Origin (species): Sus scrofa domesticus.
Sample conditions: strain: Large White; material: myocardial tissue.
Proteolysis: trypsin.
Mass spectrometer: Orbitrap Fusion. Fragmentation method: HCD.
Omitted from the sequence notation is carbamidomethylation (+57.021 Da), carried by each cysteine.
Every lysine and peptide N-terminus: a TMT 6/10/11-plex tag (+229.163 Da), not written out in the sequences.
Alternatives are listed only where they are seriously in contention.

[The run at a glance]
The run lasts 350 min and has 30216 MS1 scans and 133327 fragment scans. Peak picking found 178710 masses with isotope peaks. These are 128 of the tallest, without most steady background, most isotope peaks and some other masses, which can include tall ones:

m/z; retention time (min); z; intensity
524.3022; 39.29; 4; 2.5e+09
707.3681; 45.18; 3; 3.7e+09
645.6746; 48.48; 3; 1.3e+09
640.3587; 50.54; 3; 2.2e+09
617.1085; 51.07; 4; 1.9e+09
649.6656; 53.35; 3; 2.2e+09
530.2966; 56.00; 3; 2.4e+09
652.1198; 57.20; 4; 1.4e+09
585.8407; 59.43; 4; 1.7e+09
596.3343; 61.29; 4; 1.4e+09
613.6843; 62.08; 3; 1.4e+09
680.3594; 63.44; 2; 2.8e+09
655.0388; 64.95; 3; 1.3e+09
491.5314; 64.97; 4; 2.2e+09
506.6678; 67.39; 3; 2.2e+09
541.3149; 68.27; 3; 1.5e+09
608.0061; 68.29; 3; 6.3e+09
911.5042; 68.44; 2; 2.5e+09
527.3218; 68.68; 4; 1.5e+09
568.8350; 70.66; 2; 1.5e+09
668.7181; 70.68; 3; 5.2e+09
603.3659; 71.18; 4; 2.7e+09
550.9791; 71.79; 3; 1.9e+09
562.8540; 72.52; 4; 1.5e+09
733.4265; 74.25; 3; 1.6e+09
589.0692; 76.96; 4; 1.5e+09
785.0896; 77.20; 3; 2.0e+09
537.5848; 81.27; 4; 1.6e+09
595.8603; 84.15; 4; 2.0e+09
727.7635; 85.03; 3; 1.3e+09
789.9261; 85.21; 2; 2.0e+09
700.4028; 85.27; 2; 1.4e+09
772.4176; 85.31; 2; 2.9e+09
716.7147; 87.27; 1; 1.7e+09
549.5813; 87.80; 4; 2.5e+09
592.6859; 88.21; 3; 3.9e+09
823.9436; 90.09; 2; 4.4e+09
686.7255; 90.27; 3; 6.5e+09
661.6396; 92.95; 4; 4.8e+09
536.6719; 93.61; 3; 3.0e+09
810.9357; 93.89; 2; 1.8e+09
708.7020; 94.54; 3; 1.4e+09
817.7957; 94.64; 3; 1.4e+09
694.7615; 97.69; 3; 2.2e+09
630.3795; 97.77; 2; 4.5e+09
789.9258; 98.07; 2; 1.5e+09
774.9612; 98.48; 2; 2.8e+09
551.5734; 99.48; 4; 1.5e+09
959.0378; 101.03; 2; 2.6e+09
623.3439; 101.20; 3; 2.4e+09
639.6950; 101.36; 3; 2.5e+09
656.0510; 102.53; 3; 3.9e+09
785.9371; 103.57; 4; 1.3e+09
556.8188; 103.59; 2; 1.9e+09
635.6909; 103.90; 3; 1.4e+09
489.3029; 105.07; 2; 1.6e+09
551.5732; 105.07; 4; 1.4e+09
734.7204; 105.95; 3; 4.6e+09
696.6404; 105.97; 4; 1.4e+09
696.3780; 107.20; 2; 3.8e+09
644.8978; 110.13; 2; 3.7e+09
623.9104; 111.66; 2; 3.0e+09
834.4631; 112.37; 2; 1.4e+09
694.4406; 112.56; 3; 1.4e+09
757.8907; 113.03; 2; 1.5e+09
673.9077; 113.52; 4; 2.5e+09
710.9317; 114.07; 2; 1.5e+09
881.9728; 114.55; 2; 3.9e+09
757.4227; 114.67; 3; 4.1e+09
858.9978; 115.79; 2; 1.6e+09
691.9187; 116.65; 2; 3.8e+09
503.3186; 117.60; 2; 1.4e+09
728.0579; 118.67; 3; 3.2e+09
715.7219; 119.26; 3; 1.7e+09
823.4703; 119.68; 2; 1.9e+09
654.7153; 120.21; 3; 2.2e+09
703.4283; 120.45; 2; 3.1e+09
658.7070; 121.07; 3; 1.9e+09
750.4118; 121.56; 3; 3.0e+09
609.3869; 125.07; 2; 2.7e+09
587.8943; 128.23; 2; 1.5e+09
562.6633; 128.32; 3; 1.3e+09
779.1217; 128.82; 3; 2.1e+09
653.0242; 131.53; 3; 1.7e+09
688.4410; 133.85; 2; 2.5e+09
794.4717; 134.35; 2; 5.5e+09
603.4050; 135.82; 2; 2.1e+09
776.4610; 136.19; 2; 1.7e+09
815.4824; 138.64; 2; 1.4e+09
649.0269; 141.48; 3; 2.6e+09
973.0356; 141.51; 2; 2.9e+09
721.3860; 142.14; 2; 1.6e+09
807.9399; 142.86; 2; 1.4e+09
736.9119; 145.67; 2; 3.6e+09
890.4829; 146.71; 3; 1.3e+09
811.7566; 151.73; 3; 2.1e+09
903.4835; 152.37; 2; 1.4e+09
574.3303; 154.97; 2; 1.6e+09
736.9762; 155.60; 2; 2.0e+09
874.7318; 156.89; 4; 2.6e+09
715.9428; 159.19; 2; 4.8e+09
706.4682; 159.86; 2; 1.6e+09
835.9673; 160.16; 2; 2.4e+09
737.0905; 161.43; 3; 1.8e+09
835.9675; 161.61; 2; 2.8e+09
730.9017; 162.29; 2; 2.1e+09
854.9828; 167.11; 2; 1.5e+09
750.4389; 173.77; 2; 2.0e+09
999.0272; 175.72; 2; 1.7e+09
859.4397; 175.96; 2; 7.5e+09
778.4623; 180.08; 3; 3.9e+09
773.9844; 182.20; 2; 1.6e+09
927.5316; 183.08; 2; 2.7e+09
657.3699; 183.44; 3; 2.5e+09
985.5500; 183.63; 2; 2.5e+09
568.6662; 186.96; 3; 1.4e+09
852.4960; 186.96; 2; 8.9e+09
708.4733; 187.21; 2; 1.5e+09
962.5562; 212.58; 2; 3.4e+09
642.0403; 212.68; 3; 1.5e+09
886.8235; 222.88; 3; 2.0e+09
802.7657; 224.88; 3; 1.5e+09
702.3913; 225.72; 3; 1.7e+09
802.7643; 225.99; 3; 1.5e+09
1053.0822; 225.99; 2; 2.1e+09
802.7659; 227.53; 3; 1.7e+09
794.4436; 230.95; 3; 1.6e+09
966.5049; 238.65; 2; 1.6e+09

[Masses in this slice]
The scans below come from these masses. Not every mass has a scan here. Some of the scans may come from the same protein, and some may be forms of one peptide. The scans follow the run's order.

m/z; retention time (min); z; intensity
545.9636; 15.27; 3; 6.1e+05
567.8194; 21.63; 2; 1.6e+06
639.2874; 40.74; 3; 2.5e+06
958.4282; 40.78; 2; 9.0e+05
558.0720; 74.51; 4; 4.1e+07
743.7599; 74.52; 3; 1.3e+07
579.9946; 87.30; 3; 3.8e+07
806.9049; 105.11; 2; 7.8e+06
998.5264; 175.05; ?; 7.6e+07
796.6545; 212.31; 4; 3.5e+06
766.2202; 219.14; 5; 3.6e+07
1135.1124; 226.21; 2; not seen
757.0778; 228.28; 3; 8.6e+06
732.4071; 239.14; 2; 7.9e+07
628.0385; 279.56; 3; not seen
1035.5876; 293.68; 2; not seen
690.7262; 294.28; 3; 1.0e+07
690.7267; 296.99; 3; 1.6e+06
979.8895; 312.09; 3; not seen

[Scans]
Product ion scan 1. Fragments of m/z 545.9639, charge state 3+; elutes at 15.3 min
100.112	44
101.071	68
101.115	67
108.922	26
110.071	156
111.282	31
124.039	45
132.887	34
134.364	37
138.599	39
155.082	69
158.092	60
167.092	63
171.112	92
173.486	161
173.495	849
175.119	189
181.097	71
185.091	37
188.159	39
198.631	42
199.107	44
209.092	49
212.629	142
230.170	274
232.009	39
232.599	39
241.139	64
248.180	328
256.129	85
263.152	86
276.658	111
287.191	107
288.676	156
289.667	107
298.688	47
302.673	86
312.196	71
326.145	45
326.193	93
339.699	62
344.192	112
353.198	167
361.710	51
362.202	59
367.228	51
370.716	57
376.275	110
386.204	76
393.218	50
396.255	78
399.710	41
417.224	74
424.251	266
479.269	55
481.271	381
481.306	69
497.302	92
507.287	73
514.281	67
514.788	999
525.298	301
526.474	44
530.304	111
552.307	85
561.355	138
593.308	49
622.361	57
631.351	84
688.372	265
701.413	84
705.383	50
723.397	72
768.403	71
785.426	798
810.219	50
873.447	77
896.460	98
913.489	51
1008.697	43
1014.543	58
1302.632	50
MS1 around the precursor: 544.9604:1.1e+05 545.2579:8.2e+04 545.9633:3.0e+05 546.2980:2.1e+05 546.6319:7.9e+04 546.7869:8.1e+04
What it could be:
- GHTPTQPGTLNQR [firm]
Peak identities:
  175.12 y1
  417.22 y3
  530.30 y4
  631.35 y5
  688.37 y6
  785.43 y7
  393.22 y7^2+
  913.49 y8
  287.19 b1
  424.25 b2
  212.63 b2^2+
  525.30 b3
  263.15 b3^2+
  723.40 b5
  362.20 b5^2+
  158.09 y1-17
  768.40 y7-17
  896.46 y8-17
  507.29 b3-18
  302.67 b4-18^2+
  705.38 b5-18
  353.20 b5-18^2+
  396.26 a2
  497.30 a3
  256.13 int(PGT)
  386.20 int(GTLN)
  101.07 imm Q
  110.07 imm H
  230.17 intact tag

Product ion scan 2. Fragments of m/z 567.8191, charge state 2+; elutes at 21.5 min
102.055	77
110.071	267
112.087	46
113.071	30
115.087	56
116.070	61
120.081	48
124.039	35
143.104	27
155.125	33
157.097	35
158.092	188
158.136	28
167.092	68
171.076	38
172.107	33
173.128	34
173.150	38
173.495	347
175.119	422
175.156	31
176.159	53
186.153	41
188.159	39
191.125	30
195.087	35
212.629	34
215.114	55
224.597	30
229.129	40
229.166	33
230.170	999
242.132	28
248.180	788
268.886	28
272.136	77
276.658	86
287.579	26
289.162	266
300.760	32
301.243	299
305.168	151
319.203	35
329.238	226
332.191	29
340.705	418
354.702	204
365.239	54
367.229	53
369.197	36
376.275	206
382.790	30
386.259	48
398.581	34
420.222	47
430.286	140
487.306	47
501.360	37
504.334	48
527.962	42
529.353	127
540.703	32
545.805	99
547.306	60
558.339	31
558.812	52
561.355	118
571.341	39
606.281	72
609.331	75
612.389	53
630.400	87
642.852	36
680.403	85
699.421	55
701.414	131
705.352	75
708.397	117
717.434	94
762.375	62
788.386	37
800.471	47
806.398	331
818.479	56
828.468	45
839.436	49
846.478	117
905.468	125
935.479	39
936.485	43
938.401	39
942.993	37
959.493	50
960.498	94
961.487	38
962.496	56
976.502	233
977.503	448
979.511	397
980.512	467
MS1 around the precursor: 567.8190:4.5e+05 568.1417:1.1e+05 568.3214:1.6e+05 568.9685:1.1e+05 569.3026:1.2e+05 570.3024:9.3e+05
What it could be:
- VTVTSEGGR [firm]
Peak identities:
  175.12 y1
  289.16 y3
  606.28 y6
  705.35 y7
  806.40 y8
  329.24 b1
  430.29 b2
  529.35 b3
  630.40 b4
  717.43 b5
  846.48 b6
  158.09 y1-17
  215.11 y2-17
  272.14 y3-17
  788.39 y8-18
  612.39 b4-18
  699.42 b5-18
  828.47 b6-18
  301.24 a1
  501.36 a3
  818.48 a6
  558.81 prec-18^2+
  102.06 imm E
  112.09 imm R-17
  230.17 intact tag

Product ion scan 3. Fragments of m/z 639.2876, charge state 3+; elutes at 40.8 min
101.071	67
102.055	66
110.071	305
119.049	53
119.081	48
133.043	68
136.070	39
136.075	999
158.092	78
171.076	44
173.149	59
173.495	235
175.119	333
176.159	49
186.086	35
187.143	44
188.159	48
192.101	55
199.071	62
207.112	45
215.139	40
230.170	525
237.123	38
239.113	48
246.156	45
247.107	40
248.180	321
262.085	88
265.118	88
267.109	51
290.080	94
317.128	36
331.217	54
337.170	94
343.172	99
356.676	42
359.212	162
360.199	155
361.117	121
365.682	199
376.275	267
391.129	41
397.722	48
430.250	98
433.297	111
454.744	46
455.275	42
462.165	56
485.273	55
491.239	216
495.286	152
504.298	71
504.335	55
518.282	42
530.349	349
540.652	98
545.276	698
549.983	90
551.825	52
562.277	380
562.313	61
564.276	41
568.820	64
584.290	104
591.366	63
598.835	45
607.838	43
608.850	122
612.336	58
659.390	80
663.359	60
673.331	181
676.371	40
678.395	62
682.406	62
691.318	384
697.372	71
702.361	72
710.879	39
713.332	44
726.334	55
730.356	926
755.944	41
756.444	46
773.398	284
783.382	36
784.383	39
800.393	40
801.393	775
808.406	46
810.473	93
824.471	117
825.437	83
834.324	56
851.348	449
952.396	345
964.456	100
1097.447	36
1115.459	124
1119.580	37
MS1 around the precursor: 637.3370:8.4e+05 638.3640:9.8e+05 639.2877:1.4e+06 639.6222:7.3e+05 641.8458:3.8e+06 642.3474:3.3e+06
What it could be:
- EADQGAYTCEAMNAR [firm]
Peak identities:
  175.12 y1
  246.16 y2
  360.20 y3
  491.24 y4
  562.28 y5
  691.32 y6
  851.35 y7
  952.40 y8
  1115.46 y9
  359.21 b1
  430.25 b2
  545.28 b3
  673.33 b4
  730.36 b5
  801.39 b6
  964.46 b7
  158.09 y1-17
  343.17 y3-17
  834.32 y7-17
  1097.45 y9-18
  713.33 b5-17
  783.38 b6-18
  331.22 a1
  702.36 a5
  773.40 a6
  186.09 int(QG)
  237.12 int(YT-28)
  247.11 int(YT-18)
  262.09 int(TC)
  265.12 int(YT)
  290.08 int(CE)
  317.13 int(AMN)
  361.12 int(CEA)
  391.13 int(TCE)
  462.17 int(TCEA)
  101.07 imm Q
  102.06 imm E
  133.04 imm C(cam)
  136.08 imm Y
  230.17 intact tag

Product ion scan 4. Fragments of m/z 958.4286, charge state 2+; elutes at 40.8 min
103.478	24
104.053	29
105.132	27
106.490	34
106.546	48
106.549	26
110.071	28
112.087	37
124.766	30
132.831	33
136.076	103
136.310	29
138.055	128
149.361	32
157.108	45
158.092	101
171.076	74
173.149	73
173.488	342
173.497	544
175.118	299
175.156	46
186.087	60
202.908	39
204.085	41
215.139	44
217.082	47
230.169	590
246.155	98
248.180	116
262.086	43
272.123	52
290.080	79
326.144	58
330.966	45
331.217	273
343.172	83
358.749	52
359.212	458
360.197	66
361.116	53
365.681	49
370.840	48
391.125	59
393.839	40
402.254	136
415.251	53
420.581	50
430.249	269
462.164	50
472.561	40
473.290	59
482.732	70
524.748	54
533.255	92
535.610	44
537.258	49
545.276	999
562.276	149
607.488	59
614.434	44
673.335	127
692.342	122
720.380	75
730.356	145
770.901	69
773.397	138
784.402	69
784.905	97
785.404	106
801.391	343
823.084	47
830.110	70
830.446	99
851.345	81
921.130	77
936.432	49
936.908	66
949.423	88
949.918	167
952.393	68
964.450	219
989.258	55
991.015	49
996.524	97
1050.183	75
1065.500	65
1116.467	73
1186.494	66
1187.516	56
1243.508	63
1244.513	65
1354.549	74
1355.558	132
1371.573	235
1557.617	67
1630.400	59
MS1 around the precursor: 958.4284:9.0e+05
The same neutral mass as scan 3, at another charge and at about the same time. Shared peaks include scan 3's b6, b7, y1, y2, y3, y5, y7 and y8.
What it could be:
- EADQGAYTCEAMNAR [firm]
Peak identities:
  175.12 y1
  246.16 y2
  360.20 y3
  562.28 y5
  851.35 y7
  952.39 y8
  1186.49 y10
  1243.51 y11
  1371.57 y12
  359.21 b1
  430.25 b2
  545.28 b3
  673.34 b4
  730.36 b5
  801.39 b6
  964.45 b7
  1065.50 b8
  157.11 y1-18
  158.09 y1-17
  343.17 y3-17
  1354.55 y12-17
  331.22 a1
  402.25 a2
  773.40 a6
  949.42 prec-18^2+
  949.92 prec-17^2+
  186.09 int(QG)
  262.09 int(TC)
  290.08 int(CE)
  361.12 int(CEA)
  391.13 int(TCE)
  462.16 int(TCEA)
  104.05 imm M
  112.09 imm R-17
  136.08 imm Y
  230.17 intact tag
  1244.51 y11 M+1

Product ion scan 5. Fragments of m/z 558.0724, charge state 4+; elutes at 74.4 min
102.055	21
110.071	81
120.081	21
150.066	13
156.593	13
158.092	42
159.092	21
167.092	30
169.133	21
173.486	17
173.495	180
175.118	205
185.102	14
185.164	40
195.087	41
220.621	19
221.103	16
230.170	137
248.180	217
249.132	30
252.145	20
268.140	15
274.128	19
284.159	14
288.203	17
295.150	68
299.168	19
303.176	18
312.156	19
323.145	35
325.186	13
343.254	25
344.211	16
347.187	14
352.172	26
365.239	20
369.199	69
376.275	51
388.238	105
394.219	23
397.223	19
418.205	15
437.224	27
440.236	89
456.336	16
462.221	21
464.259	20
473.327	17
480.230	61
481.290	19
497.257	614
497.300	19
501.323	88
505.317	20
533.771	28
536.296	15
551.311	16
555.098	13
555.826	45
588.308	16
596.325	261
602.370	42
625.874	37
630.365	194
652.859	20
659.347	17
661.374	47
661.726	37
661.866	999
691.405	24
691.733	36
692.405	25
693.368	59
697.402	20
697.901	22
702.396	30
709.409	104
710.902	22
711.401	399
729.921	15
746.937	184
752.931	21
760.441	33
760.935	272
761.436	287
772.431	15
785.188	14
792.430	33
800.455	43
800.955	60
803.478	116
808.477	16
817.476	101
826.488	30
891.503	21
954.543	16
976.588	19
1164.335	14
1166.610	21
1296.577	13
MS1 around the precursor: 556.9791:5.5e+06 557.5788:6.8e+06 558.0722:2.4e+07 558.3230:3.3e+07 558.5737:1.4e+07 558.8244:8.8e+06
What it could be:
- GTLEPVQRPDVVLVGAGHR [firm]
Peak identities:
  175.12 y1
  156.59 y2^2+
  369.20 y3
  185.10 y3^2+
  440.24 y4
  220.62 y4^2+
  497.26 y5
  249.13 y5^2+
  596.33 y6
  709.41 y7
  808.48 y8
  702.40 y13^2+
  800.46 y15^2+
  388.24 b2
  501.32 b3
  630.37 b4
  826.49 b6
  954.54 b7
  555.83 b8^2+
  661.87 b10^2+
  711.40 b11^2+
  760.94 b12^2+
  817.48 b13^2+
  158.09 y1-17
  295.15 y2-17
  352.17 y3-17
  480.23 y5-17
  551.31 y11-18^2+
  652.86 b10-18^2+
  473.33 a3
  602.37 a4
  167.09 int(GH-28)
  195.09 int(GH)
  312.16 int(PDV)
  323.15 int(GAGH)
  325.19 int(PVQ)
  481.29 int(PVQR)
  693.37 int(PVQRPD)
  102.06 imm E
  110.07 imm H
  230.17 intact tag
  761.44 b12^2+ M+1
  800.96 y15^2+ M+1

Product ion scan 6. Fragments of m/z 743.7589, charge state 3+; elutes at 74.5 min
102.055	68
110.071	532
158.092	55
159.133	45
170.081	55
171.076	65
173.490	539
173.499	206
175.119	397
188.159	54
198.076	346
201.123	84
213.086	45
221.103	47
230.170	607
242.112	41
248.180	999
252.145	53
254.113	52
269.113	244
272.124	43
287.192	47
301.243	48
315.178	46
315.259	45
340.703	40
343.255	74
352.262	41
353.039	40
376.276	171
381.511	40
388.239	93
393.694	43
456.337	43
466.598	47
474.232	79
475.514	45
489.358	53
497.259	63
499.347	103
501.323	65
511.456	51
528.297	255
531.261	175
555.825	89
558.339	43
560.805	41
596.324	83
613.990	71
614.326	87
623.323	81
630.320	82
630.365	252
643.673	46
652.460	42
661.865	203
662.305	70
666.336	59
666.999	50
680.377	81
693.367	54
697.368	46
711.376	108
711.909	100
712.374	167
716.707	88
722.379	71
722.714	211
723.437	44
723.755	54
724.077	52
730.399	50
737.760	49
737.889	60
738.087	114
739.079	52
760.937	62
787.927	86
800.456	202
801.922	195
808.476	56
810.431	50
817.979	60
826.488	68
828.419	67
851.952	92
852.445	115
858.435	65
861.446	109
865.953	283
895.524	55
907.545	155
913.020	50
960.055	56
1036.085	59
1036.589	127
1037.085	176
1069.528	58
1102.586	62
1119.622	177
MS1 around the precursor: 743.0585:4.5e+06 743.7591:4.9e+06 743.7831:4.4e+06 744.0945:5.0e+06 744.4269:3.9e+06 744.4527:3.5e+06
The same neutral mass as scan 5, in a different charge state and at about the same time. The peaks in common include scan 5's b8^2+, b10^2+, b12^2+, y1, y5, y6, y8 and y15^2+.
What it could be:
- GTLEPVQRPDVVLVGAGHR [firm]
Peak identities:
  175.12 y1
  497.26 y5
  596.32 y6
  808.48 y8
  907.55 y9
  1119.62 y11
  800.46 y15^2+
  287.19 b1
  388.24 b2
  501.32 b3
  630.37 b4
  826.49 b6
  555.83 b8^2+
  661.87 b10^2+
  760.94 b12^2+
  895.52 b15^2+
  158.09 y1-17
  1102.59 y11-17
  737.76 prec-18^3+
  738.09 prec-17^3+
  693.37 int(PVQRPD)
  102.06 imm E
  110.07 imm H
  230.17 intact tag

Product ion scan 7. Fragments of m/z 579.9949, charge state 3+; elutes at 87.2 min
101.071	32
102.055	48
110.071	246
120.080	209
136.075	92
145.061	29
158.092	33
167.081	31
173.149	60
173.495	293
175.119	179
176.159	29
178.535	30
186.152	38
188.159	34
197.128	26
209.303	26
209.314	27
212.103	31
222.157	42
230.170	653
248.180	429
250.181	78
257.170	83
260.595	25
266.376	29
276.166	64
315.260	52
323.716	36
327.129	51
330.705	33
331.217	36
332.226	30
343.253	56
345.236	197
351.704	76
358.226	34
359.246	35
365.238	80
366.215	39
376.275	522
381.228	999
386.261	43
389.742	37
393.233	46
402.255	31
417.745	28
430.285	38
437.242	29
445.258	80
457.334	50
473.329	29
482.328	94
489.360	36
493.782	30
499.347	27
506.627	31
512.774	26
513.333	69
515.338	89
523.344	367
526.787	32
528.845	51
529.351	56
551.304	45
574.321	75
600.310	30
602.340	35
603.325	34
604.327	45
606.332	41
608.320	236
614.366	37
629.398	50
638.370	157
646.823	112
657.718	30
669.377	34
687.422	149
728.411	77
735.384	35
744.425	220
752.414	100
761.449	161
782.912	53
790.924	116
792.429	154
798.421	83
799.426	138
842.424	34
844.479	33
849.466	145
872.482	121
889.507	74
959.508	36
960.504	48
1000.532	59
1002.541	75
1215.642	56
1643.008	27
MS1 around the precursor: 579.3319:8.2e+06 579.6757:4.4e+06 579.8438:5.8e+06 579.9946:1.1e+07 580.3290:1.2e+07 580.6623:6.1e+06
What it could be:
- LRFDQPNDFK [firm]
Peak identities:
  376.28 y1
  523.34 y2
  638.37 y3
  752.41 y4
  849.47 y5
  343.25 b1
  250.18 b2^2+
  323.72 b3^2+
  761.45 b4
  381.23 b4^2+
  889.51 b5
  445.26 b5^2+
  493.78 b6^2+
  608.32 b8^2+
  359.25 y1-17
  735.38 y4-17
  959.51 y6-18
  960.50 y6-17
  482.33 b2-17
  629.40 b3-17
  744.43 b4-17
  872.48 b5-17
  315.26 a1
  574.32 prec-17^3+
  212.10 int(PN)
  327.13 int(PND)
  101.07 imm Q
  120.08 imm F
  230.17 intact tag

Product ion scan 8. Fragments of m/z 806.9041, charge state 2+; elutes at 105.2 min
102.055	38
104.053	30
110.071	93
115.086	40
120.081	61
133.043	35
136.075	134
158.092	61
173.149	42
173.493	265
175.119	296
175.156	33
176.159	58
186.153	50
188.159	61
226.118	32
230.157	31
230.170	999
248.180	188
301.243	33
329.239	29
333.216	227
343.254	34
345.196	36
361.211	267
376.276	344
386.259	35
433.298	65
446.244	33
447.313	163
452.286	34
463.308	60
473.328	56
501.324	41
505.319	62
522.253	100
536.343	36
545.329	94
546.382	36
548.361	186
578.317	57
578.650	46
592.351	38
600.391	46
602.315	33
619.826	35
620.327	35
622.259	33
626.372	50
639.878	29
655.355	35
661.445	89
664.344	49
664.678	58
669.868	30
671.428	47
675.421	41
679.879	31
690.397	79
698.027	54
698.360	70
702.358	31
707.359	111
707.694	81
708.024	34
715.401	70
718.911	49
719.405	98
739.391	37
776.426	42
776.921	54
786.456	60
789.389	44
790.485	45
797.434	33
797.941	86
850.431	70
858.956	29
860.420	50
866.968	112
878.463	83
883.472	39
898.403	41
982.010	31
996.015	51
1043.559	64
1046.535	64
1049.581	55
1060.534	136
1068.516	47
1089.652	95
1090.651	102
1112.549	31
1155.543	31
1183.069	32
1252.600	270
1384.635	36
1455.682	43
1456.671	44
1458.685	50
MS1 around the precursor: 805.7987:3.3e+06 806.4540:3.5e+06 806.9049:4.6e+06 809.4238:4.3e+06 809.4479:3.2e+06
What it could be:
- MPSGLYLGTCER [firm]
Peak identities:
  175.12 y1
  622.26 y5
  898.40 y7
  1068.52 y9
  1155.54 y10
  1252.60 y11
  361.21 b1
  602.32 b4
  715.40 b5
  878.46 b6
  158.09 y1-17
  333.22 a1
  102.06 imm E
  104.05 imm M
  133.04 imm C(cam)
  136.08 imm Y
  230.17 intact tag

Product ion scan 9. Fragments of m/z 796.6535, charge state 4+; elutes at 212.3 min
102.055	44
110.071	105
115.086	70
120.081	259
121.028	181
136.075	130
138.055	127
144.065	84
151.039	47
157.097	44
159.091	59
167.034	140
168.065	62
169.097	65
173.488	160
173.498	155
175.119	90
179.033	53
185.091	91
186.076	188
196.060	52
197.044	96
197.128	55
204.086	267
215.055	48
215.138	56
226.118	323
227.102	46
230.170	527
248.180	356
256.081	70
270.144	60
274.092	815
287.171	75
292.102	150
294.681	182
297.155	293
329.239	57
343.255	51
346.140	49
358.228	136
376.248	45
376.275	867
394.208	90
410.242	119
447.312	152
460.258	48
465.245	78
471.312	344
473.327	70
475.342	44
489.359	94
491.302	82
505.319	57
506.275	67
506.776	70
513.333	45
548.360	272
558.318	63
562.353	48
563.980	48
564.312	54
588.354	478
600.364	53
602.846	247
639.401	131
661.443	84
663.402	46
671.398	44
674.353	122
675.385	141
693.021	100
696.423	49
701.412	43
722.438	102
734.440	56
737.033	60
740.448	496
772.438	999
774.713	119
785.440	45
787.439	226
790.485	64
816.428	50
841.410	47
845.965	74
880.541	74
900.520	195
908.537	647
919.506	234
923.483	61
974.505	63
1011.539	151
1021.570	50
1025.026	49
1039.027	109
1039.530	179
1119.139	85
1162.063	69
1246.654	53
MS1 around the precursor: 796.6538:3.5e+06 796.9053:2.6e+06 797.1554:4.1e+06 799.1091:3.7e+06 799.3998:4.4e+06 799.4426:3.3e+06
What it could be: unassigned

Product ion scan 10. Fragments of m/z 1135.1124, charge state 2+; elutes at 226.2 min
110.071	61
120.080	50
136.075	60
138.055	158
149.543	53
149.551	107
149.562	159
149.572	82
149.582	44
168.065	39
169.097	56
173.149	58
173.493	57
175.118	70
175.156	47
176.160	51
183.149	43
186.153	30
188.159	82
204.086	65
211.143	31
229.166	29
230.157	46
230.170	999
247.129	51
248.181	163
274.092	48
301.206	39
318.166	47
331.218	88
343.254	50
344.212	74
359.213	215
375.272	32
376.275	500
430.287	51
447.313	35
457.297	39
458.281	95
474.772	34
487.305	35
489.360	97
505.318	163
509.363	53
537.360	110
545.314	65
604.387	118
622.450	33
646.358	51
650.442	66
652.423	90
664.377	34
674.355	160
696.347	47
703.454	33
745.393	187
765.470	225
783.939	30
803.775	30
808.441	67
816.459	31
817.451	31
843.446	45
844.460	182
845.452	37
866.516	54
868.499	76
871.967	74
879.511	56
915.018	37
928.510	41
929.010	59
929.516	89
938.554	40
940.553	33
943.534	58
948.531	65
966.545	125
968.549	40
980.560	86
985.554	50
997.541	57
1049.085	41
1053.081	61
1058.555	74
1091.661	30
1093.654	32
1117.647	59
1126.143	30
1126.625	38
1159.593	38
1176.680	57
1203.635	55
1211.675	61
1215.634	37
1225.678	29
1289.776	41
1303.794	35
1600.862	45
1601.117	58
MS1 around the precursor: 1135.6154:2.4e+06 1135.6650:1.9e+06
What it could be:
- EVSEAVVDTLESEYLK [firm]
Peak identities:
  376.28 y1
  489.36 y2
  652.42 y3
  868.50 y5
  997.54 y6
  1211.68 y8
  359.21 b1
  458.28 b2
  545.31 b3
  674.36 b4
  745.39 b5
  844.46 b6
  943.53 b7
  1058.56 b8
  331.22 a1
  430.29 a2
  646.36 a4
  136.08 imm Y
  230.17 intact tag

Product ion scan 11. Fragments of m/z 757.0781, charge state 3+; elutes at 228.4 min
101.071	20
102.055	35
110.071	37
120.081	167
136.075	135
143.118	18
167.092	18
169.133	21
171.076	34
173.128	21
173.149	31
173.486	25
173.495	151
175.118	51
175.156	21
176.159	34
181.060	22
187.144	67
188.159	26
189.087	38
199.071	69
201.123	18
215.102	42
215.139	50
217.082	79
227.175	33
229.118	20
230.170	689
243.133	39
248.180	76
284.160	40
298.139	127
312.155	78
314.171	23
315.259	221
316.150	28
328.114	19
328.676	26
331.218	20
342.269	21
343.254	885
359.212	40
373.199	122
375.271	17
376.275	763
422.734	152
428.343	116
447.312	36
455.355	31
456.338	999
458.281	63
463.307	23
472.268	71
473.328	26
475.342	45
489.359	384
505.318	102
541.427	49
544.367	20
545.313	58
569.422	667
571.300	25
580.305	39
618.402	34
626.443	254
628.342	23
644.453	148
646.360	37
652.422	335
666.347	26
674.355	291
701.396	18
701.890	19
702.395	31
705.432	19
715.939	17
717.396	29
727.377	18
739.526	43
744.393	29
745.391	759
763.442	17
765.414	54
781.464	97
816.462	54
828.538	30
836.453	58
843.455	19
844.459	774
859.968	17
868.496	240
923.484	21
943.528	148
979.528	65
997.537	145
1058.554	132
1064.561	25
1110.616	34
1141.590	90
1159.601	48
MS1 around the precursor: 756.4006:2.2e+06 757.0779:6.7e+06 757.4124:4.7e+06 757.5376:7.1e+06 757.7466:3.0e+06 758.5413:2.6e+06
The same neutral mass as scan 10, in a different charge state, but 2 min later. Recurring here: that scan's b6, b7, b8, y1, y2, y3, y5 and y6.
What it could be:
- EVSEAVVDTLESEYLK [firm]
Peak identities:
  376.28 y1
  489.36 y2
  652.42 y3
  781.46 y4
  868.50 y5
  997.54 y6
  1110.62 y7
  359.21 b1
  458.28 b2
  545.31 b3
  674.36 b4
  745.39 b5
  844.46 b6
  943.53 b7
  1058.55 b8
  1159.60 b9
  979.53 y6-18
  727.38 b5-18
  1141.59 b9-18
  331.22 a1
  646.36 a4
  717.40 a5
  816.46 a6
  187.14 int(TL-28)
  189.09 int(SE-28)
  199.07 int(SE-18)
  215.10 int(VD)
  215.14 int(TL)
  217.08 int(SE)
  243.13 int(LE)
  298.14 int(VSE-18)
  314.17 int(VVD)
  316.15 int(VSE)
  102.06 imm E
  136.08 imm Y
  230.17 intact tag

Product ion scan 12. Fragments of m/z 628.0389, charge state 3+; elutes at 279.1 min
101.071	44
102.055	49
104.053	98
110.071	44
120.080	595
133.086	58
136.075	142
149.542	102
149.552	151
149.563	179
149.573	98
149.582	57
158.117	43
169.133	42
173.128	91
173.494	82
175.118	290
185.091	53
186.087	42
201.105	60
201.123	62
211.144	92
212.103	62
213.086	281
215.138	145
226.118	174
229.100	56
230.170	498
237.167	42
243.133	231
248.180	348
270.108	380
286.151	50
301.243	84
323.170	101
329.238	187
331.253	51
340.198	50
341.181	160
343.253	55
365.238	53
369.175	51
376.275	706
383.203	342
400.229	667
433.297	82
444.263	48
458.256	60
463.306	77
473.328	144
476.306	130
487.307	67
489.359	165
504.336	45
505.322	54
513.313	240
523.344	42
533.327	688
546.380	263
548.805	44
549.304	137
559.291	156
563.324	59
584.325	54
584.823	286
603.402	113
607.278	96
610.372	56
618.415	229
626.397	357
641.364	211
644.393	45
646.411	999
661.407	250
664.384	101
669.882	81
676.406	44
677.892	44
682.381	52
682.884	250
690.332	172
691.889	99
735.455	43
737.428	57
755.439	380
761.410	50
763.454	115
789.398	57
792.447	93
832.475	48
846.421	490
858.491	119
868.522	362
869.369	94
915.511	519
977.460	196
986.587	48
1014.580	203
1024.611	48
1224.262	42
What it could be:
- VFGIPDGVLELIPQR [firm]
Peak identities:
  175.12 y1
  400.23 y3
  513.31 y4
  626.40 y5
  755.44 y6
  868.52 y7
  1024.61 y9
  329.24 b1
  476.31 b2
  533.33 b3
  646.41 b4
  858.49 b6
  915.51 b7
  1014.58 b8
  286.15 y2-17
  383.20 y3-17
  737.43 y6-18
  301.24 a1
  618.42 a4
  986.59 a8
  270.11 int(PDG)
  369.18 int(PDGV)
  101.07 imm Q
  102.06 imm E
  120.08 imm F
  230.17 intact tag

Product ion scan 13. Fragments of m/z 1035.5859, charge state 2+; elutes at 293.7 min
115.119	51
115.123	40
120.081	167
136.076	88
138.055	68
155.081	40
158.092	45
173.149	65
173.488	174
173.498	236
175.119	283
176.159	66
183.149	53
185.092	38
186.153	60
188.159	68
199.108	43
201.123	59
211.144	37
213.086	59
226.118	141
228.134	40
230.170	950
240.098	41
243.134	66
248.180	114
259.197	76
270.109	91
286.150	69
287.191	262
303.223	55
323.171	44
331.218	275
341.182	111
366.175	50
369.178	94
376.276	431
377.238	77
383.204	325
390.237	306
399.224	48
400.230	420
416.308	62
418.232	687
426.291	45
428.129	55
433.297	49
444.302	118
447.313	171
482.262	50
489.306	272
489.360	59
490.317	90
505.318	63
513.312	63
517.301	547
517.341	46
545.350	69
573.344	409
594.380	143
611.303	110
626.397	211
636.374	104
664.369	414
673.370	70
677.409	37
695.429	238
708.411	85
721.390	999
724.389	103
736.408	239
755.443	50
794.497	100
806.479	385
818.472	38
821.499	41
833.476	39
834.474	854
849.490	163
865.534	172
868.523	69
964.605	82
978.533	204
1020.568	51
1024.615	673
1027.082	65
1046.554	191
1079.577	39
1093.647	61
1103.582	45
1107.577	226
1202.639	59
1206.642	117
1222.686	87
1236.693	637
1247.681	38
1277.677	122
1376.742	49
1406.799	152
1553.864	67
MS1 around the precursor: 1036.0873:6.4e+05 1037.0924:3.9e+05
Compared with scan 12, this peptide measures about 188.06 Da heavier. Recurring here: scan 12's y1, y3, y4, y5, y6, y7 and y9. Moved by the same mass: that scan's b1 to 517.30 (b3 here), b2 to 664.37 (b4 here), b3 to 721.39 (b5 here), b4 to 834.47 (b6 here), b6 to 1046.55 (b8 here).
What it could be:
- GMVFGIPDGVLELIPQR [firm]
Peak identities:
  175.12 y1
  400.23 y3
  513.31 y4
  626.40 y5
  755.44 y6
  868.52 y7
  1024.62 y9
  1236.69 y11
  1406.80 y13
  1553.86 y14
  287.19 b1
  418.23 b2
  517.30 b3
  664.37 b4
  721.39 b5
  834.47 b6
  1046.55 b8
  1103.58 b9
  1202.64 b10
  158.09 y1-17
  286.15 y2-17
  383.20 y3-17
  259.20 a1
  390.24 a2
  489.31 a3
  636.37 a4
  806.48 a6
  183.15 int(IP-28)
  185.09 int(PD-28)
  211.14 int(IP)
  213.09 int(PD)
  226.12 int(PQ)
  243.13 int(LE)
  270.11 int(PDG)
  369.18 int(PDGV)
  399.22 int(GVLE)
  482.26 int(PDGVL)
  611.30 int(PDGVLE)
  120.08 imm F
  230.17 intact tag

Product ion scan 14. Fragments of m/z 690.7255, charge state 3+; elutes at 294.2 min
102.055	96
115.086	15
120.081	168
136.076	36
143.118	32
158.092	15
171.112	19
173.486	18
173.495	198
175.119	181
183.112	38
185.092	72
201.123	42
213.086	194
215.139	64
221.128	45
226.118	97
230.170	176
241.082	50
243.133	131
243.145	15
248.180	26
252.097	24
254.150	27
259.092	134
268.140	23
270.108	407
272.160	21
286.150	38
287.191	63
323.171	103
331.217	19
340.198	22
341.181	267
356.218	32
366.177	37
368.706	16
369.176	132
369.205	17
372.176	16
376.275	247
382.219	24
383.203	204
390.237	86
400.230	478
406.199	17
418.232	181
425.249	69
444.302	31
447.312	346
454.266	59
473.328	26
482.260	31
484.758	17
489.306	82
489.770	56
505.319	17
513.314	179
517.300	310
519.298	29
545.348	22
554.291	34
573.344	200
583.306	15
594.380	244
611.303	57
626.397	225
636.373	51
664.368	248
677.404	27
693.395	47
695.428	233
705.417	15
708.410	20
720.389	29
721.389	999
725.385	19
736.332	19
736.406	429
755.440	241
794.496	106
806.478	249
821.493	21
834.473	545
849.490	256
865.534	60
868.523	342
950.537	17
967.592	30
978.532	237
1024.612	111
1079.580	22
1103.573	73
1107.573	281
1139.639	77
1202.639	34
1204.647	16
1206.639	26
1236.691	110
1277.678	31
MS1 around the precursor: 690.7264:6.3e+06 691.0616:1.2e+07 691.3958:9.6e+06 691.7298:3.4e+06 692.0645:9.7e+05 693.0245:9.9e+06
Same neutral mass as scan 13, at another charge. The peaks in common include that scan's y1, y3, y4, y5, y6, y7, y9 and y11.
What it could be:
- GMVFGIPDGVLELIPQR [firm]
Peak identities:
  175.12 y1
  400.23 y3
  513.31 y4
  626.40 y5
  755.44 y6
  868.52 y7
  967.59 y8
  1024.61 y9
  1139.64 y10
  1236.69 y11
  287.19 b1
  418.23 b2
  517.30 b3
  664.37 b4
  721.39 b5
  834.47 b6
  1103.57 b9
  1202.64 b10
  158.09 y1-17
  286.15 y2-17
  382.22 y3-18
  383.20 y3-17
  390.24 a2
  489.31 a3
  636.37 a4
  693.40 a5
  806.48 a6
  143.12 int(GI-28)
  171.11 int(GI)
  185.09 int(PD-28)
  213.09 int(PD)
  215.14 int(LE-28)
  226.12 int(PQ)
  243.13 int(LE)
  270.11 int(PDG)
  356.22 int(LEL)
  369.18 int(PDGV)
  482.26 int(PDGVL)
  611.30 int(PDGVLE)
  102.06 imm E
  120.08 imm F
  230.17 intact tag

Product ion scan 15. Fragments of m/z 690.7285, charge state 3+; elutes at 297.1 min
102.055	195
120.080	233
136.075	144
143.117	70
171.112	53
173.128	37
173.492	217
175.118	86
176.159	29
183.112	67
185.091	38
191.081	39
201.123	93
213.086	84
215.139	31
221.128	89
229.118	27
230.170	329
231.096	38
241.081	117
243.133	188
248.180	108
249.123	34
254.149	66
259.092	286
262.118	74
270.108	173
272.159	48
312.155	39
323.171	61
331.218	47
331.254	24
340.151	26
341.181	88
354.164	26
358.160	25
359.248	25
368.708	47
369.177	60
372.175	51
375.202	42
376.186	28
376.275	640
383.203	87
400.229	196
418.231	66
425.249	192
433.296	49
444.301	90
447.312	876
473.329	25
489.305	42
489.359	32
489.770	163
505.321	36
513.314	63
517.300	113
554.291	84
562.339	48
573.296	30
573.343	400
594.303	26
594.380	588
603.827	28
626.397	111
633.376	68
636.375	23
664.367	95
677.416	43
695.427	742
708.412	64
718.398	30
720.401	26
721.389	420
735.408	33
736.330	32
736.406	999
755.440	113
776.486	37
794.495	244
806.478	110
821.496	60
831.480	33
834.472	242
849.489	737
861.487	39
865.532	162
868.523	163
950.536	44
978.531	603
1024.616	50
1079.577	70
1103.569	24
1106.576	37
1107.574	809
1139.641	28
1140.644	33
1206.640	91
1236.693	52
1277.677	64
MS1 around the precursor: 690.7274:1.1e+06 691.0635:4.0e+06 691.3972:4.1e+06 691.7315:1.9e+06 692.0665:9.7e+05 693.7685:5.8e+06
Same neutral mass as scan 13, at another charge, but 3 min later. The peaks in common include that scan's y1, y3, y4, y5, y6, y7, y9 and y11.
What it could be:
- GMVFGIPDGVLELIPQR [firm]
Peak identities:
  175.12 y1
  400.23 y3
  513.31 y4
  626.40 y5
  755.44 y6
  868.52 y7
  1024.62 y9
  1139.64 y10
  1236.69 y11
  418.23 b2
  517.30 b3
  664.37 b4
  721.39 b5
  834.47 b6
  1103.57 b9
  383.20 y3-17
  489.31 a3
  636.38 a4
  806.48 a6
  102.06 imm E
  120.08 imm F
  230.17 intact tag
  1140.64 y10 M+1

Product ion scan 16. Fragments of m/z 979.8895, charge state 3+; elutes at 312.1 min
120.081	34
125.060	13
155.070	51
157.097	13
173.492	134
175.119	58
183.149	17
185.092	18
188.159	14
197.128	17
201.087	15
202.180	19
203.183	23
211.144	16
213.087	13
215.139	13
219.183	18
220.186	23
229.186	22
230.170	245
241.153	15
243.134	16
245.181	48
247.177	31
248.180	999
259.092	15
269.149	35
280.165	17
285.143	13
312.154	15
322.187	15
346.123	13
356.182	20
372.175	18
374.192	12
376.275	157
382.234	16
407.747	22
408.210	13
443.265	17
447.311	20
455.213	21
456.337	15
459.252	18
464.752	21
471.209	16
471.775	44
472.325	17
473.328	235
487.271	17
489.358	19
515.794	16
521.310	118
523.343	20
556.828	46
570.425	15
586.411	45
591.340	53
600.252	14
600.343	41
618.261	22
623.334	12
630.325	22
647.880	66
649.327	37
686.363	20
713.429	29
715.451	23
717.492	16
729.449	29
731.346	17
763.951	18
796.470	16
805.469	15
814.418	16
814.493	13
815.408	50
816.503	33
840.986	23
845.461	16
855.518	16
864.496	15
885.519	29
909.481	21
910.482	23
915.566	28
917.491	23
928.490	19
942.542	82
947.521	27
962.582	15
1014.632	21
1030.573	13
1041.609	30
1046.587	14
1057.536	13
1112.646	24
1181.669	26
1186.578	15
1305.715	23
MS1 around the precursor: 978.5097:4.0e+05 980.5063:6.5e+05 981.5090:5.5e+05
What it could be:
- AEM[+15.9949]LQVLQSLEAVLIQTVYNAK picked at isotope +2 [speculative]
Peak identities:
  376.28 y1
  447.31 y2
  917.49 b6
  1030.57 b7
  1181.67 b9-64
  230.17 intact tag

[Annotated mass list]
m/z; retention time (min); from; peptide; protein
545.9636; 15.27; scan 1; GHTPTQPGTLNQR; Basement membrane-specific heparan sulfate proteoglycan core protein (A0A481BCW8)
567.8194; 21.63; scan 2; VTVTSEGGR; Basement membrane-specific heparan sulfate proteoglycan core protein (A0A481BCW8)
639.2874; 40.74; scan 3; EADQGAYTCEAMNAR; Basement membrane-specific heparan sulfate proteoglycan core protein (A0A481BCW8)
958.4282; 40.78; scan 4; EADQGAYTCEAMNAR; Basement membrane-specific heparan sulfate proteoglycan core protein (A0A481BCW8)
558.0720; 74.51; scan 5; GTLEPVQRPDVVLVGAGHR; Basement membrane-specific heparan sulfate proteoglycan core protein (A0A481BCW8)
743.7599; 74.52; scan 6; GTLEPVQRPDVVLVGAGHR; Basement membrane-specific heparan sulfate proteoglycan core protein (A0A481BCW8)
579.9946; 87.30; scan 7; LRFDQPNDFK; Basement membrane-specific heparan sulfate proteoglycan core protein (A0A481BCW8)
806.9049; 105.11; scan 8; MPSGLYLGTCER; Basement membrane-specific heparan sulfate proteoglycan core protein (A0A481BCW8)
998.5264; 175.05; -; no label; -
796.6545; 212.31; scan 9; no label; -
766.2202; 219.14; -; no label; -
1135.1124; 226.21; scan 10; EVSEAVVDTLESEYLK; Basement membrane-specific heparan sulfate proteoglycan core protein (A0A481BCW8)
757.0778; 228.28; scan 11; EVSEAVVDTLESEYLK; Basement membrane-specific heparan sulfate proteoglycan core protein (A0A481BCW8)
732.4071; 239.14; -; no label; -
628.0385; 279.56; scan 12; VFGIPDGVLELIPQR; Basement membrane-specific heparan sulfate proteoglycan core protein (A0A481BCW8)
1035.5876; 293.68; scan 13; GMVFGIPDGVLELIPQR; Basement membrane-specific heparan sulfate proteoglycan core protein (A0A481BCW8)
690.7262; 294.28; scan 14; GMVFGIPDGVLELIPQR; Basement membrane-specific heparan sulfate proteoglycan core protein (A0A481BCW8)
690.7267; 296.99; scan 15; GMVFGIPDGVLELIPQR; Basement membrane-specific heparan sulfate proteoglycan core protein (A0A481BCW8)
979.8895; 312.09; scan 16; AEM[+15.9949]LQVLQSLEAVLIQTVYNAK picked at isotope +2 (only a guess); Basement membrane-specific heparan sulfate proteoglycan core protein (A0A481BCW8), if the peptide is right

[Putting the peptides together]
- Scans 1, 2, 3, 4, 5, 6, 7, 8, 10, 11, 12, 13, 14 and 15: 9 peptides of Basement membrane-specific heparan sulfate proteoglycan core protein (A0A481BCW8). These scans cover residues 110-125, 456-464, 474-505, 545-554, 628-646, 651-663 and 1150-1161 of its 4403 residues. Scan 16 may belong here too.